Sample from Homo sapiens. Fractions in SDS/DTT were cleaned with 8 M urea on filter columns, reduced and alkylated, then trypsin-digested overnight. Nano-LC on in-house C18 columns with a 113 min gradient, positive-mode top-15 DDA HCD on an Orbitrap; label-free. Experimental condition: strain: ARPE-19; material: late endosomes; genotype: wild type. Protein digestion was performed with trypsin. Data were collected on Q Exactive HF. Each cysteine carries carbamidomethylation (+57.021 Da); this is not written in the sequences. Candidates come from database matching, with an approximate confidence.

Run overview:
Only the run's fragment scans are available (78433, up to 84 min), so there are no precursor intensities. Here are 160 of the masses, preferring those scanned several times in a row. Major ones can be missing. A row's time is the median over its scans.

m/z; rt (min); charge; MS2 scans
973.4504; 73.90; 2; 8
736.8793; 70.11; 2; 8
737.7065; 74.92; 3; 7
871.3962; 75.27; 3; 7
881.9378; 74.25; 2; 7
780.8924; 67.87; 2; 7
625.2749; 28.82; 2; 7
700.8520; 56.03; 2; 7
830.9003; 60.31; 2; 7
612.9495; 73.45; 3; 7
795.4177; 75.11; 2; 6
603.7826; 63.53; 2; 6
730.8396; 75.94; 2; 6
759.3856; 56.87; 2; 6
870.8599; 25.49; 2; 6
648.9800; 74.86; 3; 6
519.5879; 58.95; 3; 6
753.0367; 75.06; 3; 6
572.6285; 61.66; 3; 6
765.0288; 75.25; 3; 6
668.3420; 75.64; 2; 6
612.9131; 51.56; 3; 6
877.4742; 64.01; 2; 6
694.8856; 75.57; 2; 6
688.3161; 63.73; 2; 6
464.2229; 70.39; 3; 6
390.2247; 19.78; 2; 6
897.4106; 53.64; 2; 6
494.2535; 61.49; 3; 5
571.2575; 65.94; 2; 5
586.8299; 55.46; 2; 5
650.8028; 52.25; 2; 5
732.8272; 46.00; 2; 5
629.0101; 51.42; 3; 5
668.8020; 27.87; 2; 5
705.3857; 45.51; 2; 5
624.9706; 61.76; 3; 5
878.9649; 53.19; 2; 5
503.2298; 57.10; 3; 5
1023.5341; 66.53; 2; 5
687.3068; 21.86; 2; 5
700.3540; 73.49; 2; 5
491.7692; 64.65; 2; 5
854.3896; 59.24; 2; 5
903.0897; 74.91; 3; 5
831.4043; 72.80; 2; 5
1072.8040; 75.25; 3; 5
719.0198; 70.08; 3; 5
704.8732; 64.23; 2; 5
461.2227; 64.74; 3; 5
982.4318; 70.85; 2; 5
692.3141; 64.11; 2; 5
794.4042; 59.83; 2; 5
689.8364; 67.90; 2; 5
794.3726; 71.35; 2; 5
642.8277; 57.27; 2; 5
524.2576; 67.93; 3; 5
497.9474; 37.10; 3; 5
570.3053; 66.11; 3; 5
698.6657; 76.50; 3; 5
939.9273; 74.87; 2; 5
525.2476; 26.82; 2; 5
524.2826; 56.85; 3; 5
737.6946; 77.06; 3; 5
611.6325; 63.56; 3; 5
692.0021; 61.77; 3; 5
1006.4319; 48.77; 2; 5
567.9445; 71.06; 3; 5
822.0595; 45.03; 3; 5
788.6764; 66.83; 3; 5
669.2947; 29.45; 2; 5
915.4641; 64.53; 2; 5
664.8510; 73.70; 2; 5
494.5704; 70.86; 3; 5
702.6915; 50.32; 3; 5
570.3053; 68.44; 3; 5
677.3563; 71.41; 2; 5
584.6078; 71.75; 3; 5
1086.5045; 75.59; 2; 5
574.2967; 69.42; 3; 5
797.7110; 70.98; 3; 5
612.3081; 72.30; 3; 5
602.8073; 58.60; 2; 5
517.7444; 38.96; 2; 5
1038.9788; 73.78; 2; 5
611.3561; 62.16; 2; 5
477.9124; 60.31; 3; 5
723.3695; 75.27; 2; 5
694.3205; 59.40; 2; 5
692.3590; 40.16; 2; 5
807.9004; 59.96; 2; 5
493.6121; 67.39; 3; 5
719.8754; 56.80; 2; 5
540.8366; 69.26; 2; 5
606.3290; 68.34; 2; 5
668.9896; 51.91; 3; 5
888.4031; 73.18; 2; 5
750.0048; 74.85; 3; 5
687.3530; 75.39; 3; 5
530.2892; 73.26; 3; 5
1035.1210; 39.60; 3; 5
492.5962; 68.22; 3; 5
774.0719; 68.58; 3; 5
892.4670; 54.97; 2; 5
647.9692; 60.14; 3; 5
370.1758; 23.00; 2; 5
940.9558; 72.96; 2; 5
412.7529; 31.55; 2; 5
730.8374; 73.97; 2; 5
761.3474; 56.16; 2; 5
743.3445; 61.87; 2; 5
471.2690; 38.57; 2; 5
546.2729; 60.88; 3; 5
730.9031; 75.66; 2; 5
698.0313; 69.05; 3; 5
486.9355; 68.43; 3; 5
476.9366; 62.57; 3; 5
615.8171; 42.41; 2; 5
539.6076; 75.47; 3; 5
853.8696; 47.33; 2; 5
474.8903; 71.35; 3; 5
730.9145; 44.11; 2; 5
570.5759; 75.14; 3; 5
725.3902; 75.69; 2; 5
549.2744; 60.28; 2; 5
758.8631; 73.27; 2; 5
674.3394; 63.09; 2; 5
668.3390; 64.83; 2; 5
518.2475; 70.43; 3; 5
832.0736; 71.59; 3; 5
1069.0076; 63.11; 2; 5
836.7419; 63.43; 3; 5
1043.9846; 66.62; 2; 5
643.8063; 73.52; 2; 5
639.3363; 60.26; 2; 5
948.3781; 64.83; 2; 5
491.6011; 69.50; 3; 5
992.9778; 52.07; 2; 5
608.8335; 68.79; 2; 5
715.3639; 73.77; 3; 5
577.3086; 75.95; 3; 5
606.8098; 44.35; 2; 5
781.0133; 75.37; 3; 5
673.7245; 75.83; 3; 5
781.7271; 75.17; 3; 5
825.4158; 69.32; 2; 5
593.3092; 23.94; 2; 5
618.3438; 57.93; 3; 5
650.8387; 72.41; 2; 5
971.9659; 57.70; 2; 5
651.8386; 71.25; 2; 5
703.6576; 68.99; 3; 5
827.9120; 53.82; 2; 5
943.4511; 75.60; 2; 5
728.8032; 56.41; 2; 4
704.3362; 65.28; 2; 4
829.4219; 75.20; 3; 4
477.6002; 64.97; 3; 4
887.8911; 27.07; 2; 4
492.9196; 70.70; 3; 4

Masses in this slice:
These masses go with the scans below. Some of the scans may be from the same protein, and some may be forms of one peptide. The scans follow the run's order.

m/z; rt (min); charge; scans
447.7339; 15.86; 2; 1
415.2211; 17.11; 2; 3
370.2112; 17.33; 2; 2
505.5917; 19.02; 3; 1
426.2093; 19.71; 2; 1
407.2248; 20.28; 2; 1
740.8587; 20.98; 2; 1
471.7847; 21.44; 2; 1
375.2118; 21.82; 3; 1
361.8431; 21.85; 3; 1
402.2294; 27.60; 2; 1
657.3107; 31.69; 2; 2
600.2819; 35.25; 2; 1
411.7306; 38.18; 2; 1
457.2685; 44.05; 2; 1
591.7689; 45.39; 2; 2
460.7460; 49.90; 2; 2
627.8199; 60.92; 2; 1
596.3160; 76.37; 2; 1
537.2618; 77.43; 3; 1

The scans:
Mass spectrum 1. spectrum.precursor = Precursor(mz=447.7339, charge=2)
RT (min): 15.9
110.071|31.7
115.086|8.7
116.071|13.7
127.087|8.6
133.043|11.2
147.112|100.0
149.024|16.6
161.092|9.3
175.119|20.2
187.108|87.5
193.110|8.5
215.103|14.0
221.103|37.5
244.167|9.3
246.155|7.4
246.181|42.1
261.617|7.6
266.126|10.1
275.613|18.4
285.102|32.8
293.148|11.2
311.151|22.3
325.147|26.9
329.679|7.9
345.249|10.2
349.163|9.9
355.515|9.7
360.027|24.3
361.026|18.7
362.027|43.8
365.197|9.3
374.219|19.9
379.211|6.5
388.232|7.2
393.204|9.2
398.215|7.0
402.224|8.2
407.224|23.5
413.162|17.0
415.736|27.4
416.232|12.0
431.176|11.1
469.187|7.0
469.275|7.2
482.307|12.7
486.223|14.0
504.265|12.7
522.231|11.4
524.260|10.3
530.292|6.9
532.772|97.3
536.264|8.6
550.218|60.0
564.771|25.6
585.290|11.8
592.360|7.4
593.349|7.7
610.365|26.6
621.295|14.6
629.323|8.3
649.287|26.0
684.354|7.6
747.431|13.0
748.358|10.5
Suggested sequence: M[Oxidation]HQHVVK, probability 0.99
Protein: Type 1 phosphatidylinositol 4,5-bisphosphate 4-phosphatase (PIP4P1, Q86T03)
Fragment assignments: immonium H at 110.071, y1 at 147.112, b2-CH4SO at 221.103, y2 at 246.181, b4 2+ at 275.613, b2 at 285.102, b5 2+ at 325.147, y3 at 345.249, b3-CH4SO at 349.163, y6 2+ at 374.219, b3 at 413.162, precursor-CH4SO 2+ at 415.736, y4 at 482.307, b4-CH4SO at 486.223, b4 at 550.218, b5-CH4SO at 585.290, y5 at 610.365, a5 at 621.295, b5 at 649.287, b6-CH4SO at 684.354, y6 at 747.431, b6 at 748.358

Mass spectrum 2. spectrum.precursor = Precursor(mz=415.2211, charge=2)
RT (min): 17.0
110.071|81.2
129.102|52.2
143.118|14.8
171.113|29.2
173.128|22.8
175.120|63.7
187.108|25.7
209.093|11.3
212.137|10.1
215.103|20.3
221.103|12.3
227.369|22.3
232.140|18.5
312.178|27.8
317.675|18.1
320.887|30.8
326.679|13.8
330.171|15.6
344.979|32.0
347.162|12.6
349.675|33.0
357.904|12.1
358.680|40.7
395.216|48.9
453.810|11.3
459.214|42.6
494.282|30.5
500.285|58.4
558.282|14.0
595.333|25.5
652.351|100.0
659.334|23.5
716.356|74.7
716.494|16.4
Suggested sequence: LGTVM[Oxidation]HR, probability 0.99
Protein: Transmembrane protein 87B (TMEM87B, Q96K49)
Fragment assignments: immonium H at 110.071, a2 at 143.118, b2 at 171.113, y1 at 175.120, y2 at 312.178, y6-CH4SO 2+ at 326.679, y5 2+ at 330.171, y6-H2O 2+ at 349.675, y6 2+ at 358.680, y3-CH4SO at 395.216, y3 at 459.214, y4-CH4SO at 494.282, y4 at 558.282, y5-CH4SO at 595.333, y6-CH4SO at 652.351, y5 at 659.334, y6 at 716.356

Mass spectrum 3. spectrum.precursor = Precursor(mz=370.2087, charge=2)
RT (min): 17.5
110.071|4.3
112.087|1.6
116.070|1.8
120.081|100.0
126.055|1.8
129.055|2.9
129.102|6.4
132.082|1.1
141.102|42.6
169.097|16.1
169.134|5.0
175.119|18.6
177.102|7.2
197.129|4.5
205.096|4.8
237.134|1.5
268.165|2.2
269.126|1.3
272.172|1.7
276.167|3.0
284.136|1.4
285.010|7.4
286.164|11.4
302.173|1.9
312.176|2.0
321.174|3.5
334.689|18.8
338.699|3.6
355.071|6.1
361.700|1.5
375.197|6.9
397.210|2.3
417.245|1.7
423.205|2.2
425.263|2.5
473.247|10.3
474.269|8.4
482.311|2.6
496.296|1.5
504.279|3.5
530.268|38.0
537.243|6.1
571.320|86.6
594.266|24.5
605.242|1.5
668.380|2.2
Suggested sequence: APPVAER, probability 0.95
Protein: Syntaxin-binding protein 3 (STXBP3, O00186)
Fragment assignments: immonium R-NH3 at 112.087, a2 at 141.102, b2 at 169.097, PV-CO internal at 169.134, y1 at 175.119, PV internal at 197.129, PVA internal at 268.165, y5 2+ at 286.164, y6 2+ at 334.689, precursor-NH3 2+ at 361.700, y3 at 375.197, PVAE internal at 397.210, y4 at 474.269, y5 at 571.320, y6 at 668.380

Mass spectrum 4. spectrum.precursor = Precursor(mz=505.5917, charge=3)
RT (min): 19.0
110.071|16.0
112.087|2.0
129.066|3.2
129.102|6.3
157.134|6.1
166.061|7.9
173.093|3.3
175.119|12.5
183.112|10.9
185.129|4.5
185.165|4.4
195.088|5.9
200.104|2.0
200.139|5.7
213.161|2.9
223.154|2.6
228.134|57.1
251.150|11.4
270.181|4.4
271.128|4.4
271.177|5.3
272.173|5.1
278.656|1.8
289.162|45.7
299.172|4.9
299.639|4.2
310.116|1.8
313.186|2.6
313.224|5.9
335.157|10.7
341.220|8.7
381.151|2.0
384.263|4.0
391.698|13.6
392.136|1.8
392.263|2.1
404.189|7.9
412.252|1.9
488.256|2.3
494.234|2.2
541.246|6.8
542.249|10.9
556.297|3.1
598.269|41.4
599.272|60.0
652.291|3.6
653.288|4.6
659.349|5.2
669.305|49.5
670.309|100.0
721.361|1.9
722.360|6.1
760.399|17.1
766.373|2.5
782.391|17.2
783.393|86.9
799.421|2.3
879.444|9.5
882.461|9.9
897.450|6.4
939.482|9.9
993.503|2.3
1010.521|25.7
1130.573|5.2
Suggested sequence: EAALHGHKDFHPR, probability 0.90
Protein: Ras-related protein Rab-34 (RAB34, Q9BZG1)
Fragment assignments: immonium H at 110.071, immonium R-NH3 at 112.087, a2 at 173.093, y1 at 175.119, y2 at 272.173, y4 2+ at 278.656, y6-NH3 2+ at 391.698, y8-H2O 2+ at 488.256, y4 at 556.297, y6-NH3 at 782.391, y6 at 799.421, y8 at 993.503, y9 at 1130.573

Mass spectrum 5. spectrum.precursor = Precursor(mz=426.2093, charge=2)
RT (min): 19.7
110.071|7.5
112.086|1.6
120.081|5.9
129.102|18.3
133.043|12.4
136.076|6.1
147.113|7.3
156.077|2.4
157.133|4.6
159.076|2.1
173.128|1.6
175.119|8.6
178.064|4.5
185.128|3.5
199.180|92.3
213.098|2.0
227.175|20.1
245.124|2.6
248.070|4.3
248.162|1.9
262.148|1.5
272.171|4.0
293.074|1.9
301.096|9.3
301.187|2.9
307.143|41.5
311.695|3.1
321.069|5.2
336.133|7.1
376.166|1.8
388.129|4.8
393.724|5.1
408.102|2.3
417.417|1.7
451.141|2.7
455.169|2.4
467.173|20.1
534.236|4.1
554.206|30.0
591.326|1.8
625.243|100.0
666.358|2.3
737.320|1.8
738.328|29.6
Suggested sequence: LLASCCK, probability 0.99
Protein: Syntaxin-binding protein 3 (STXBP3, O00186)
Fragment assignments: y1-H2O at 129.102, immonium C(cam) at 133.043, y1 at 147.113, LA-CO internal at 157.133, AS internal at 159.076, LA internal at 185.128, a2 at 199.180, b2 at 227.175, SC internal at 248.070, CC-CO internal at 293.074, y2 at 307.143, CC internal at 321.069, SCC internal at 408.102, y3 at 467.173, y4 at 554.206, y5 at 625.243, y6 at 738.328

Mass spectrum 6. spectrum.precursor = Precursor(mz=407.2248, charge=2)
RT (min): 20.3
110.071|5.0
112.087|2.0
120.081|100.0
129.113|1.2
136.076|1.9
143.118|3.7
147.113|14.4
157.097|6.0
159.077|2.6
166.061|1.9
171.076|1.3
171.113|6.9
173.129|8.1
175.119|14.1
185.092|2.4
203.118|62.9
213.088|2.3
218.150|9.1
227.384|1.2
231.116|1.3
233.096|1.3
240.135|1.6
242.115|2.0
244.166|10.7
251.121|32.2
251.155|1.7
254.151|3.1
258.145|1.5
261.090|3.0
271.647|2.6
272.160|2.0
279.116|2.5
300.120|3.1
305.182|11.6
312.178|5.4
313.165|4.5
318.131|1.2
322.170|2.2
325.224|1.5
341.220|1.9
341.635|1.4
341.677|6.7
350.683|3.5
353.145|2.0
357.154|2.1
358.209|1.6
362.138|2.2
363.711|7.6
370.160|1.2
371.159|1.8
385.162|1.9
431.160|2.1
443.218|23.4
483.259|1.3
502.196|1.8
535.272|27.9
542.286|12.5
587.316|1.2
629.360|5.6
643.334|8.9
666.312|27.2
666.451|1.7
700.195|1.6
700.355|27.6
Against scan 2, the neutral mass is about 15.99 Da lighter. Shared peaks include that scan's b2, y1 and y2. Shifted by that mass, divided by the ion's charge: scan 2's y3 to 443.218, y4 to 542.286, y5 to 643.334, y5 2+ to 322.170, y6 to 700.355.
Suggested sequence: LGTVMHR, probability 0.99
Protein: Transmembrane protein 87B (TMEM87B, Q96K49)
Fragment assignments: immonium H at 110.071, immonium R-NH3 at 112.087, immonium R at 129.113, a2 at 143.118, b2 at 171.113, y1 at 175.119, GTV-H2O internal at 240.135, a3 at 244.166, b3-H2O at 254.151, GTV internal at 258.145, y4 2+ at 271.647, b3 at 272.160, y2 at 312.178, y5-H2O 2+ at 313.165, y5 2+ at 322.170, y6-H2O 2+ at 341.677, y6 2+ at 350.683, y3 at 443.218, y4 at 542.286, y5 at 643.334, y6 at 700.355

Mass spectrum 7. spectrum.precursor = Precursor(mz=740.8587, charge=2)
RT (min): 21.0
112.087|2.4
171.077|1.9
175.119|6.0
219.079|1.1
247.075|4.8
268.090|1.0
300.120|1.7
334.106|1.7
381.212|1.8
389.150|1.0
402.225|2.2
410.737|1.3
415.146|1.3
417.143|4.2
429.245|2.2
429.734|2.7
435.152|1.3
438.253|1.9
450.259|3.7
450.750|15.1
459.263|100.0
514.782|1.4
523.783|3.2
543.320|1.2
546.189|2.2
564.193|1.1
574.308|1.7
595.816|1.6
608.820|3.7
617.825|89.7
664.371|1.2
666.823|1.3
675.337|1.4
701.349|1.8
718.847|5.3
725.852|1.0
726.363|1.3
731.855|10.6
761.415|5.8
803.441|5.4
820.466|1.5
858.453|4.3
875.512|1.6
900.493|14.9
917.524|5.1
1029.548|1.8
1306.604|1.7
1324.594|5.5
Suggested sequence: MDSTEPPYSQK[Trimethyl]R, probability 0.85
Protein: Elongation factor 1-alpha 1 (EEF1A1, P68104) (or a close relative)
Fragment assignments: immonium R-NH3 at 112.087, y1 at 175.119, a2 at 219.079, b2 at 247.075, b3 at 334.106, y6-NH3 2+ at 402.225, y6 2+ at 410.737, b4-H2O at 417.143, b4 at 435.152, y7-H2O 2+ at 450.259, y7-NH3 2+ at 450.750, y7 2+ at 459.263, y8-H2O 2+ at 514.782, y8 2+ at 523.783, y4-NH3 at 543.320, b5-H2O at 546.189, b5 at 564.193, y9 2+ at 574.308, y10-H2O 2+ at 608.820, y10 2+ at 617.825, y11-NH3 2+ at 666.823, y11 2+ at 675.337, precursor-H2O 2+ at 731.855, y6-NH3 at 803.441, y6 at 820.466, y7-NH3 at 900.493, y7 at 917.524, b11 at 1306.604

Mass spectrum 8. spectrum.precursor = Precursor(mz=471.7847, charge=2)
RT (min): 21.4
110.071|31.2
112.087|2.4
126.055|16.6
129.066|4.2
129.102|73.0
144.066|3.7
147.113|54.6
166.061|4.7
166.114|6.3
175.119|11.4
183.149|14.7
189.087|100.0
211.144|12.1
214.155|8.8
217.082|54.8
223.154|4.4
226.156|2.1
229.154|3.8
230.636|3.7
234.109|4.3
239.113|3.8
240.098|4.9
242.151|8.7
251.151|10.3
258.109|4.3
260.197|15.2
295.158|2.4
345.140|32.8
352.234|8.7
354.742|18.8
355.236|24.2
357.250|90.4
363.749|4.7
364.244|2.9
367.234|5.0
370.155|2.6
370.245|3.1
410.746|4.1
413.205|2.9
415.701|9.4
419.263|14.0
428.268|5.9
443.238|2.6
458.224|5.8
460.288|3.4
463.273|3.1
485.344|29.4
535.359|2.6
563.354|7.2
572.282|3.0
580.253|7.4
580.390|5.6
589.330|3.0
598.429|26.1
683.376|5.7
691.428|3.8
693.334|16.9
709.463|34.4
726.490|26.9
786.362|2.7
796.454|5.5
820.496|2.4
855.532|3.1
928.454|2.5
Suggested sequence: SEQLKPLK, probability 0.99
Protein: Ephrin type-A receptor 2 (EPHA2, P29317)
Fragment assignments: y1-H2O at 129.102, y1 at 147.113, PL-CO internal at 183.149, a2 at 189.087, PL internal at 211.144, QL-CO internal at 214.155, b2 at 217.082, KP internal at 226.156, EQ-H2O internal at 240.098, QL internal at 242.151, EQ internal at 258.109, y2 at 260.197, b3 at 345.140, y6-NH3 2+ at 355.236, y3 at 357.250, y6 2+ at 363.749, QLK internal at 370.245, y7-H2O 2+ at 419.263, y7 2+ at 428.268, b4 at 458.224, precursor-NH3 2+ at 463.273, y4 at 485.344, y5 at 598.429, b6 at 683.376, y6-NH3 at 709.463, y6 at 726.490, b7 at 796.454, y7 at 855.532

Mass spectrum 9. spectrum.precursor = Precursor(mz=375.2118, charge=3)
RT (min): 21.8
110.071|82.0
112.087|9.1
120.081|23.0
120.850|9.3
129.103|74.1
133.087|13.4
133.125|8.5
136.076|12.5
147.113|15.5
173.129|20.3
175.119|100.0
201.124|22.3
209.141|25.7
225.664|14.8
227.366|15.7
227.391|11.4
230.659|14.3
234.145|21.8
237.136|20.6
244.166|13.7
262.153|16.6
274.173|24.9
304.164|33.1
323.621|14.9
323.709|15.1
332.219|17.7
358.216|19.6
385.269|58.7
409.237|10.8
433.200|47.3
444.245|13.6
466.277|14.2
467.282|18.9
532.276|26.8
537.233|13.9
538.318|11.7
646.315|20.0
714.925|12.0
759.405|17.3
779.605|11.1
Suggested sequence: HVKLNVEER, probability 0.99
Protein: Ephrin type-A receptor 2 (EPHA2, P29317)
Fragment assignments: immonium H at 110.071, immonium R-NH3 at 112.087, y1 at 175.119, a2 at 209.141, b4-H2O 2+ at 230.659, b2 at 237.136, y2 at 304.164, y3 at 433.200, y7 2+ at 444.245, y4 at 532.276, y5 at 646.315, y6 at 759.405

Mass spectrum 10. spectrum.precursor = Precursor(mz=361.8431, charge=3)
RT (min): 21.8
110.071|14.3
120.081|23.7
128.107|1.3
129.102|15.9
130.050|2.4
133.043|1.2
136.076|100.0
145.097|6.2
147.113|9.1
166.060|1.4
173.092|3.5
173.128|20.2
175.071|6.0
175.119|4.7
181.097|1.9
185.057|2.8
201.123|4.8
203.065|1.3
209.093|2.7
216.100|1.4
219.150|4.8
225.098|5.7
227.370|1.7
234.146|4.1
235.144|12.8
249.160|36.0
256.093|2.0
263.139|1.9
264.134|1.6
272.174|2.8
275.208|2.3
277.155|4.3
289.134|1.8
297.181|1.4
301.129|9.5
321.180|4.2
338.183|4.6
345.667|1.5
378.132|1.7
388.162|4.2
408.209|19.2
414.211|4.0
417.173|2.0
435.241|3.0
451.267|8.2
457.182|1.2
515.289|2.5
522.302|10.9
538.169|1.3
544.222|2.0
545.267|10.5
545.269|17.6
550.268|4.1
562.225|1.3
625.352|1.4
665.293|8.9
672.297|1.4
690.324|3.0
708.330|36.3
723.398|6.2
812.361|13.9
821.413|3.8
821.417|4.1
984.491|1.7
Suggested sequence: ATVFDDCKK, probability 0.90
Protein: Syntaxin-binding protein 3 (STXBP3, O00186)
Fragment assignments: immonium F at 120.081, y1-H2O at 129.102, immonium C(cam) at 133.043, a2 at 145.097, y1 at 147.113, b2 at 173.092, y2 at 275.208, y3 at 435.241, y4 at 550.268, y5 at 665.293, y6 at 812.361

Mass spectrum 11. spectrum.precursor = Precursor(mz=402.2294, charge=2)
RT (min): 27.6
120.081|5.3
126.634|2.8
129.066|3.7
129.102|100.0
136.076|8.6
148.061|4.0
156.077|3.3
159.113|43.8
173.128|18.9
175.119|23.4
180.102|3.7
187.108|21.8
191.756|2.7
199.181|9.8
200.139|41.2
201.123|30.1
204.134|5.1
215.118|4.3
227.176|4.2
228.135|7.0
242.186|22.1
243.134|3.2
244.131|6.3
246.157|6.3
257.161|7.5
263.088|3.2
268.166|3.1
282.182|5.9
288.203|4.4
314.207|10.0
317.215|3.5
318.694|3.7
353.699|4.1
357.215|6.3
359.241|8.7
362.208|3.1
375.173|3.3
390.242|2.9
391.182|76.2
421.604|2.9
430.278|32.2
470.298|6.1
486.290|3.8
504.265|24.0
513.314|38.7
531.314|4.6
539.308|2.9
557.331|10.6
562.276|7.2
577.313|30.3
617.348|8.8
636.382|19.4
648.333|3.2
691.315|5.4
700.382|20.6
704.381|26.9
Suggested sequence: VSLIKDE, probability 0.99
Protein: Syntaxin-binding protein 3 (STXBP3, O00186)
Fragment assignments: y1 at 148.061, a2 at 159.113, b2 at 187.108, y2 at 263.088, b3-H2O at 282.182, SLI internal at 314.207, IKD internal at 357.215, y3 at 391.182, LIKD internal at 470.298, y4 at 504.265, y5 at 617.348, y6 at 704.381

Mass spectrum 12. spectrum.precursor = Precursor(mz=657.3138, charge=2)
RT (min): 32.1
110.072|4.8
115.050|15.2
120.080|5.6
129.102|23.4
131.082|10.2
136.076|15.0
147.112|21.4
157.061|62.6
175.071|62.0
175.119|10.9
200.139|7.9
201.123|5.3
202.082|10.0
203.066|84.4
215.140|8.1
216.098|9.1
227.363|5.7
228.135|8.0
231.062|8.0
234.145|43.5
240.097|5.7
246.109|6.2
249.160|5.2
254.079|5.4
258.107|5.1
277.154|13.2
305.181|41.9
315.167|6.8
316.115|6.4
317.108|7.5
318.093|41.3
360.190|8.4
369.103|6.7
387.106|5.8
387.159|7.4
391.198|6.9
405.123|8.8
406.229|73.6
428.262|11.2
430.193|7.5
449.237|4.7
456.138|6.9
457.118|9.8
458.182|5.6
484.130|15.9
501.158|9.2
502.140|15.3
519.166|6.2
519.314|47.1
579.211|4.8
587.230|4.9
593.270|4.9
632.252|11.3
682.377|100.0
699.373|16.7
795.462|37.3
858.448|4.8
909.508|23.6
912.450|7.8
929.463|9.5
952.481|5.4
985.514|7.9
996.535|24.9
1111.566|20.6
Suggested sequence: SDDSNLYLTASK, probability 0.99
Protein: Ras-related protein Rab-34 (RAB34, Q9BZG1)
Fragment assignments: y1-H2O at 129.102, immonium Y at 136.076, y1 at 147.112, a2 at 175.071, NL-CO internal at 200.139, SN internal at 202.082, b2 at 203.066, LT internal at 215.140, NL internal at 228.135, DD internal at 231.062, y2 at 234.145, LY-CO internal at 249.160, LY internal at 277.154, y3 at 305.181, SNL internal at 315.167, DSN internal at 317.108, b3 at 318.093, NLY internal at 391.198, b4 at 405.123, y4 at 406.229, DSNL internal at 430.193, YLTA internal at 449.237, b5-H2O at 501.158, b5-NH3 at 502.140, b5 at 519.166, y5 at 519.314, b6 at 632.252, y6 at 682.377, y7 at 795.462, y8 at 909.508, y9 at 996.535, y10 at 1111.566

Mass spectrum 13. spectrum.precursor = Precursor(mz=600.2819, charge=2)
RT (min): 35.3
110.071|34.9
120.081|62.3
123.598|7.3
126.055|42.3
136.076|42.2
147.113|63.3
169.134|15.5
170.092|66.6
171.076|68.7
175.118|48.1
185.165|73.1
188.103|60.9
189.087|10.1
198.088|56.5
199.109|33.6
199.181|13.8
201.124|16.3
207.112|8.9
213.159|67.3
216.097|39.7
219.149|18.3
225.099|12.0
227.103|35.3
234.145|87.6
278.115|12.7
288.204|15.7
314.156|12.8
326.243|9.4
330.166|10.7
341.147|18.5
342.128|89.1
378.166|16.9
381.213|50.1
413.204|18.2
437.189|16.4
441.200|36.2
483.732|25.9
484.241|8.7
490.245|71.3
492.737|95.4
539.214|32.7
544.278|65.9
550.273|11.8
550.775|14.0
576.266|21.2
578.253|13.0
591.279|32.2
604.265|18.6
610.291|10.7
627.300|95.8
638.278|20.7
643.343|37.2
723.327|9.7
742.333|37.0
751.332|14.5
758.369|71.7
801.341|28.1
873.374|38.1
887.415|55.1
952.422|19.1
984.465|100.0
Suggested sequence: QSPEDVYFSK, probability 0.99
Protein: Ephrin type-A receptor 2 (EPHA2, P29317)
Fragment assignments: immonium F at 120.081, immonium Y at 136.076, y1 at 147.113, a2 at 188.103, b2-H2O at 198.088, PE-CO internal at 199.109, b2 at 216.097, PE internal at 227.103, y2 at 234.145, PED internal at 342.128, DVY internal at 378.166, y3 at 381.213, PEDV internal at 441.200, y8-H2O 2+ at 483.732, y8 2+ at 492.737, b5-H2O at 539.214, y4 at 544.278, precursor-H2O 2+ at 591.279, PEDVY internal at 604.265, b6-H2O at 638.278, y5 at 643.343, PEDVYF internal at 751.332, y6 at 758.369, b7-H2O at 801.341, y7 at 887.415, y8 at 984.465

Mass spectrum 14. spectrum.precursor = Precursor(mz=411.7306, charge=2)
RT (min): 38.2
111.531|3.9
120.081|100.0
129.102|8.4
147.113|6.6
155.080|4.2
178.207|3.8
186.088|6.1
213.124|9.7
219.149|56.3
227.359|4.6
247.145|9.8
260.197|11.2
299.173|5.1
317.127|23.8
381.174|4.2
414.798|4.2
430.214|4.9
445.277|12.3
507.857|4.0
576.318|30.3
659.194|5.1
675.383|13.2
Suggested sequence: FVMGQLK, probability 0.99
Protein: Fatty acid desaturase 3 (FADS3, Q9Y5Q0)
Fragment assignments: immonium F at 120.081, y1-H2O at 129.102, y1 at 147.113, GQ internal at 186.088, a2 at 219.149, b2 at 247.145, y2 at 260.197, GQL internal at 299.173, MGQ internal at 317.127, MGQL internal at 430.214, y4 at 445.277, y5 at 576.318, y6 at 675.383

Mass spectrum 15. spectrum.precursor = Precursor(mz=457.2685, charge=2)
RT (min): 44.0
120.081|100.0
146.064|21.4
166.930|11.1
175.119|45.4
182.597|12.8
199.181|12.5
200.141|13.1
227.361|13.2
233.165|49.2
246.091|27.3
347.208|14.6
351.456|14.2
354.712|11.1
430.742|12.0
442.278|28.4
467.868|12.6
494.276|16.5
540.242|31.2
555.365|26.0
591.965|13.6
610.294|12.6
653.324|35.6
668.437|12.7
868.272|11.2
Suggested sequence: MNILAPVR, probability 0.99
Protein: Ras-related protein Rab-34 (RAB34, Q9BZG1)
Fragment assignments: y1 at 175.119, b2 at 246.091, y4 at 442.278, y5 at 555.365

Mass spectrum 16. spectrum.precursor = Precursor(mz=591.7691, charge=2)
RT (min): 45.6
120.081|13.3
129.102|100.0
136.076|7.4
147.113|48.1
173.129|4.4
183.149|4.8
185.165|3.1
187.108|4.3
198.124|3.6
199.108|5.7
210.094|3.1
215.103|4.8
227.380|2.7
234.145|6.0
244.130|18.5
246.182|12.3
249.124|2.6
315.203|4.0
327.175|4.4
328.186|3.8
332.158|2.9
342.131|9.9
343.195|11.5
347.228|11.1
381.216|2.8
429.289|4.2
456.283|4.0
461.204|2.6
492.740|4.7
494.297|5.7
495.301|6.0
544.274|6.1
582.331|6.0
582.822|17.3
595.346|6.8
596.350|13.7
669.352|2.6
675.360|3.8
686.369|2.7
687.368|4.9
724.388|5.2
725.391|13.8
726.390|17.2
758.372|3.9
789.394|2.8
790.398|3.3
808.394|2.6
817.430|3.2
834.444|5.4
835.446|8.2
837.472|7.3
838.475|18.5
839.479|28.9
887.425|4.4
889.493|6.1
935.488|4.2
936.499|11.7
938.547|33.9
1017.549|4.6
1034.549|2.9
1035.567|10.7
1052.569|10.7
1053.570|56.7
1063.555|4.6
Against scan 13, the neutral mass is about 17.03 Da lighter. The peaks in common include scan 13's y1, y2, y3, y4, y6, y7 and y8 2+.
Suggested sequence: [Gln->pyro-Glu]-QSPEDVYFSK, probability 0.90
Protein: Ephrin type-A receptor 2 (EPHA2, P29317)
Fragment assignments: immonium F at 120.081, y1-H2O at 129.102, immonium Y at 136.076, y1 at 147.113, y2 at 234.145, y3 at 381.216, y8 2+ at 492.740, y4 at 544.274, y6 at 758.372, y7 at 887.425
Likely interfering peptide: KDVLETFTVK (2+), giving b2 at 244.130, y2 at 246.182, y3 at 347.228, b4 at 456.283, y4 at 494.297, y5 at 595.346, b6 at 686.369, y6 at 724.388, y7 at 837.472

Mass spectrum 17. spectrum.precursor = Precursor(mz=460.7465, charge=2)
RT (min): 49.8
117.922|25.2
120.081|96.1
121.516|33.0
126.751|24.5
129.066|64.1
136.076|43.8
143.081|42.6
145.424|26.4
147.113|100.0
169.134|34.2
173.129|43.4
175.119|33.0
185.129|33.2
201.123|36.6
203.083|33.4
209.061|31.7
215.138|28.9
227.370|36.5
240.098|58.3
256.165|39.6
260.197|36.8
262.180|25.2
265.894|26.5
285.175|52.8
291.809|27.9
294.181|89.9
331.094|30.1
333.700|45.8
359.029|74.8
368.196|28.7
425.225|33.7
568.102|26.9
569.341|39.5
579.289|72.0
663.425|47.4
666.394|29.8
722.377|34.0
Suggested sequence: none found

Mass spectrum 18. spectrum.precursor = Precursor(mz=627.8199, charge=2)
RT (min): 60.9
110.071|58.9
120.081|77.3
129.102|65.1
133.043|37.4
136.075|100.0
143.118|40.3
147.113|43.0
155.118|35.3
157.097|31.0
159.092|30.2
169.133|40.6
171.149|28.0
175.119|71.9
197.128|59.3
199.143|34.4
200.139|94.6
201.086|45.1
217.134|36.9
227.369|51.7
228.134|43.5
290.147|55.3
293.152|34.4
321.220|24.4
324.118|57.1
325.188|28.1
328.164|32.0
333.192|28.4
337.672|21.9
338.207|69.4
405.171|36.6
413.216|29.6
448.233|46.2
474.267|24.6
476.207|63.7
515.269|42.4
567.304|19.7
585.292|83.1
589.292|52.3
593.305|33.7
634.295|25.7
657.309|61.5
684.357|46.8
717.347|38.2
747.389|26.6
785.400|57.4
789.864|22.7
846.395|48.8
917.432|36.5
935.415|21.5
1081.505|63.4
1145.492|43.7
Suggested sequence: [Gln->pyro-Glu]-QLLAEQLADDR, probability 0.99
Protein: Isoform A of Syntaxin-16 (STX16, O14662-2)
Fragment assignments: y1 at 175.119, a2 at 197.128, y2 at 290.147, b3 at 338.207, y3 at 405.171, y4 at 476.207, y5 at 589.292, y6 at 717.347, y7 at 846.395, y8 at 917.432

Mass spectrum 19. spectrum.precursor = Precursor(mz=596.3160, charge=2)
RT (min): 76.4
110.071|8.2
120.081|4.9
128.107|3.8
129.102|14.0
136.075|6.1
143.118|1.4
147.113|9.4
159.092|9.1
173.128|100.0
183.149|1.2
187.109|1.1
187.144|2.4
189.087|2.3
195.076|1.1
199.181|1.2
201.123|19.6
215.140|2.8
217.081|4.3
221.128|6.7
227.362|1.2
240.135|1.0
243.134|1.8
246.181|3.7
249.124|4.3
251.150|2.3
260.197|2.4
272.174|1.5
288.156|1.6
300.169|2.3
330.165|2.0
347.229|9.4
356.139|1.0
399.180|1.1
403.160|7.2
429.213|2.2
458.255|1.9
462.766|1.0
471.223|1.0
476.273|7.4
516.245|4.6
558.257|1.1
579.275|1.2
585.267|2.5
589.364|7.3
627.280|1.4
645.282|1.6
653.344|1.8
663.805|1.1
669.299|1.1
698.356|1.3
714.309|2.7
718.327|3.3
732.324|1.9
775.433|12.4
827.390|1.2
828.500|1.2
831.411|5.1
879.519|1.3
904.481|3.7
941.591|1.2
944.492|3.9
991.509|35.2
Suggested sequence: TVSEWLESIK, probability 0.99
Protein: Ephrin type-A receptor 2 (EPHA2, P29317)
Fragment assignments: y1-H2O at 129.102, y1 at 147.113, immonium W at 159.092, a2 at 173.128, VS internal at 187.109, SE-CO internal at 189.087, b2 at 201.123, LE-CO internal at 215.140, SE internal at 217.081, LE internal at 243.134, y2 at 260.197, WL-CO internal at 272.174, b3 at 288.156, WL internal at 300.169, LES internal at 330.165, y3 at 347.229, SEW internal at 403.160, EWL internal at 429.213, y4 at 476.273, SEWL internal at 516.245, EWLE internal at 558.257, b5-H2O at 585.267, b6-H2O at 698.356, y6 at 775.433, b7-H2O at 827.390, y7 at 904.481, y8 at 991.509

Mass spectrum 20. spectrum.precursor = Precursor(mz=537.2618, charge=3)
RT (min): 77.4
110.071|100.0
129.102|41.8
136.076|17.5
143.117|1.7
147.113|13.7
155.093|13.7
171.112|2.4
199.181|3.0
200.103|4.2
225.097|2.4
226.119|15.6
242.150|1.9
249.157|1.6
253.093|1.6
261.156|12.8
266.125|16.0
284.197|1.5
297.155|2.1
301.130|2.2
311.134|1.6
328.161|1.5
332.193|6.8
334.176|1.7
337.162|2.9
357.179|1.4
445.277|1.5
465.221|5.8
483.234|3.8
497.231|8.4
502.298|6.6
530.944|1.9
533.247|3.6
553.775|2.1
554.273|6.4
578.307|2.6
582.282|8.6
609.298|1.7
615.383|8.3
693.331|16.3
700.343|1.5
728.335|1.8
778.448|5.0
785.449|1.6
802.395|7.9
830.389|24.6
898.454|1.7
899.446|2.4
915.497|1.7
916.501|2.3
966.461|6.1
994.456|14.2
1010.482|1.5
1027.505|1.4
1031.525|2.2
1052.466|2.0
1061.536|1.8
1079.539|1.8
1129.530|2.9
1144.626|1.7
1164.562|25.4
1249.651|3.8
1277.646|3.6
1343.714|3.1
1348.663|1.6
Suggested sequence: LIGHHGAEDATDAFR, probability 0.60
Protein: Fatty acid desaturase 3 (FADS3, Q9Y5Q0), if the peptide is right
Fragment assignments: immonium H at 110.071, a2 at 199.181, b3 at 284.197, y5 at 609.298, y10 at 1052.466
Likely interfering peptide: HQAQIDHYLGLANK (3+), giving y1 at 147.113, y2 at 261.156, b2 at 266.125, y3 at 332.193, b3 at 337.162, y4 at 445.277, b4 at 465.221, y5 at 502.298, b5 at 578.307, y6 at 615.383, b6 at 693.331, y7 at 778.448, b7 at 830.389

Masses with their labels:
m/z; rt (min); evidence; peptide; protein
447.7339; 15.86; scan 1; M[Oxidation]HQHVVK; PIP4P1
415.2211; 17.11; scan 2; LGTVM[Oxidation]HR; TMEM87B
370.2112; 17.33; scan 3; APPVAER; STXBP3
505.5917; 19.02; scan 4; EAALHGHKDFHPR; RAB34
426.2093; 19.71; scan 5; LLASCCK; STXBP3
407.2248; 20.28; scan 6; LGTVMHR; TMEM87B
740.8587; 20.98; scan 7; MDSTEPPYSQK[Trimethyl]R; EEF1A1 (or a close relative)
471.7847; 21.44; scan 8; SEQLKPLK; EPHA2
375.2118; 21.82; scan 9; HVKLNVEER; EPHA2
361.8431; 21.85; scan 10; ATVFDDCKK; STXBP3
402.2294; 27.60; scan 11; VSLIKDE; STXBP3
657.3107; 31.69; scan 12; SDDSNLYLTASK; RAB34
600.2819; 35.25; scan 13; QSPEDVYFSK; EPHA2
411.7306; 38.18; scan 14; FVMGQLK; FADS3
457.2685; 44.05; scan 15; MNILAPVR; RAB34
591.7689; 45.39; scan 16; [Gln->pyro-Glu]-QSPEDVYFSK; EPHA2
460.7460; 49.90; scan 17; no label; -
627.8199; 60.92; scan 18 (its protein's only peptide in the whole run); [Gln->pyro-Glu]-QLLAEQLADDR; STX16 (rests on one peptide)
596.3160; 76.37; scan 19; TVSEWLESIK; EPHA2
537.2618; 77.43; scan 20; LIGHHGAEDATDAFR (uncertain); FADS3, if the peptide is right

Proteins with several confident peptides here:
- Scans 3, 5, 10 and 11: 4 peptides of Syntaxin-binding protein 3 (STXBP3, O00186). These scans cover residues 2-8, 20-28, 44-50 and 586-592 of its 592 residues.
- Scans 4, 12 and 15: 3 peptides of Ras-related protein Rab-34 (RAB34, Q9BZG1). These scans cover residues 1-8, 23-35 and 241-252 of its 259 residues.
- Scans 8, 9, 13, 16 and 19: 4 peptides of Ephrin type-A receptor 2 (EPHA2, P29317). These scans cover residues 160-168, 569-586 and 908-917 of its 976 residues.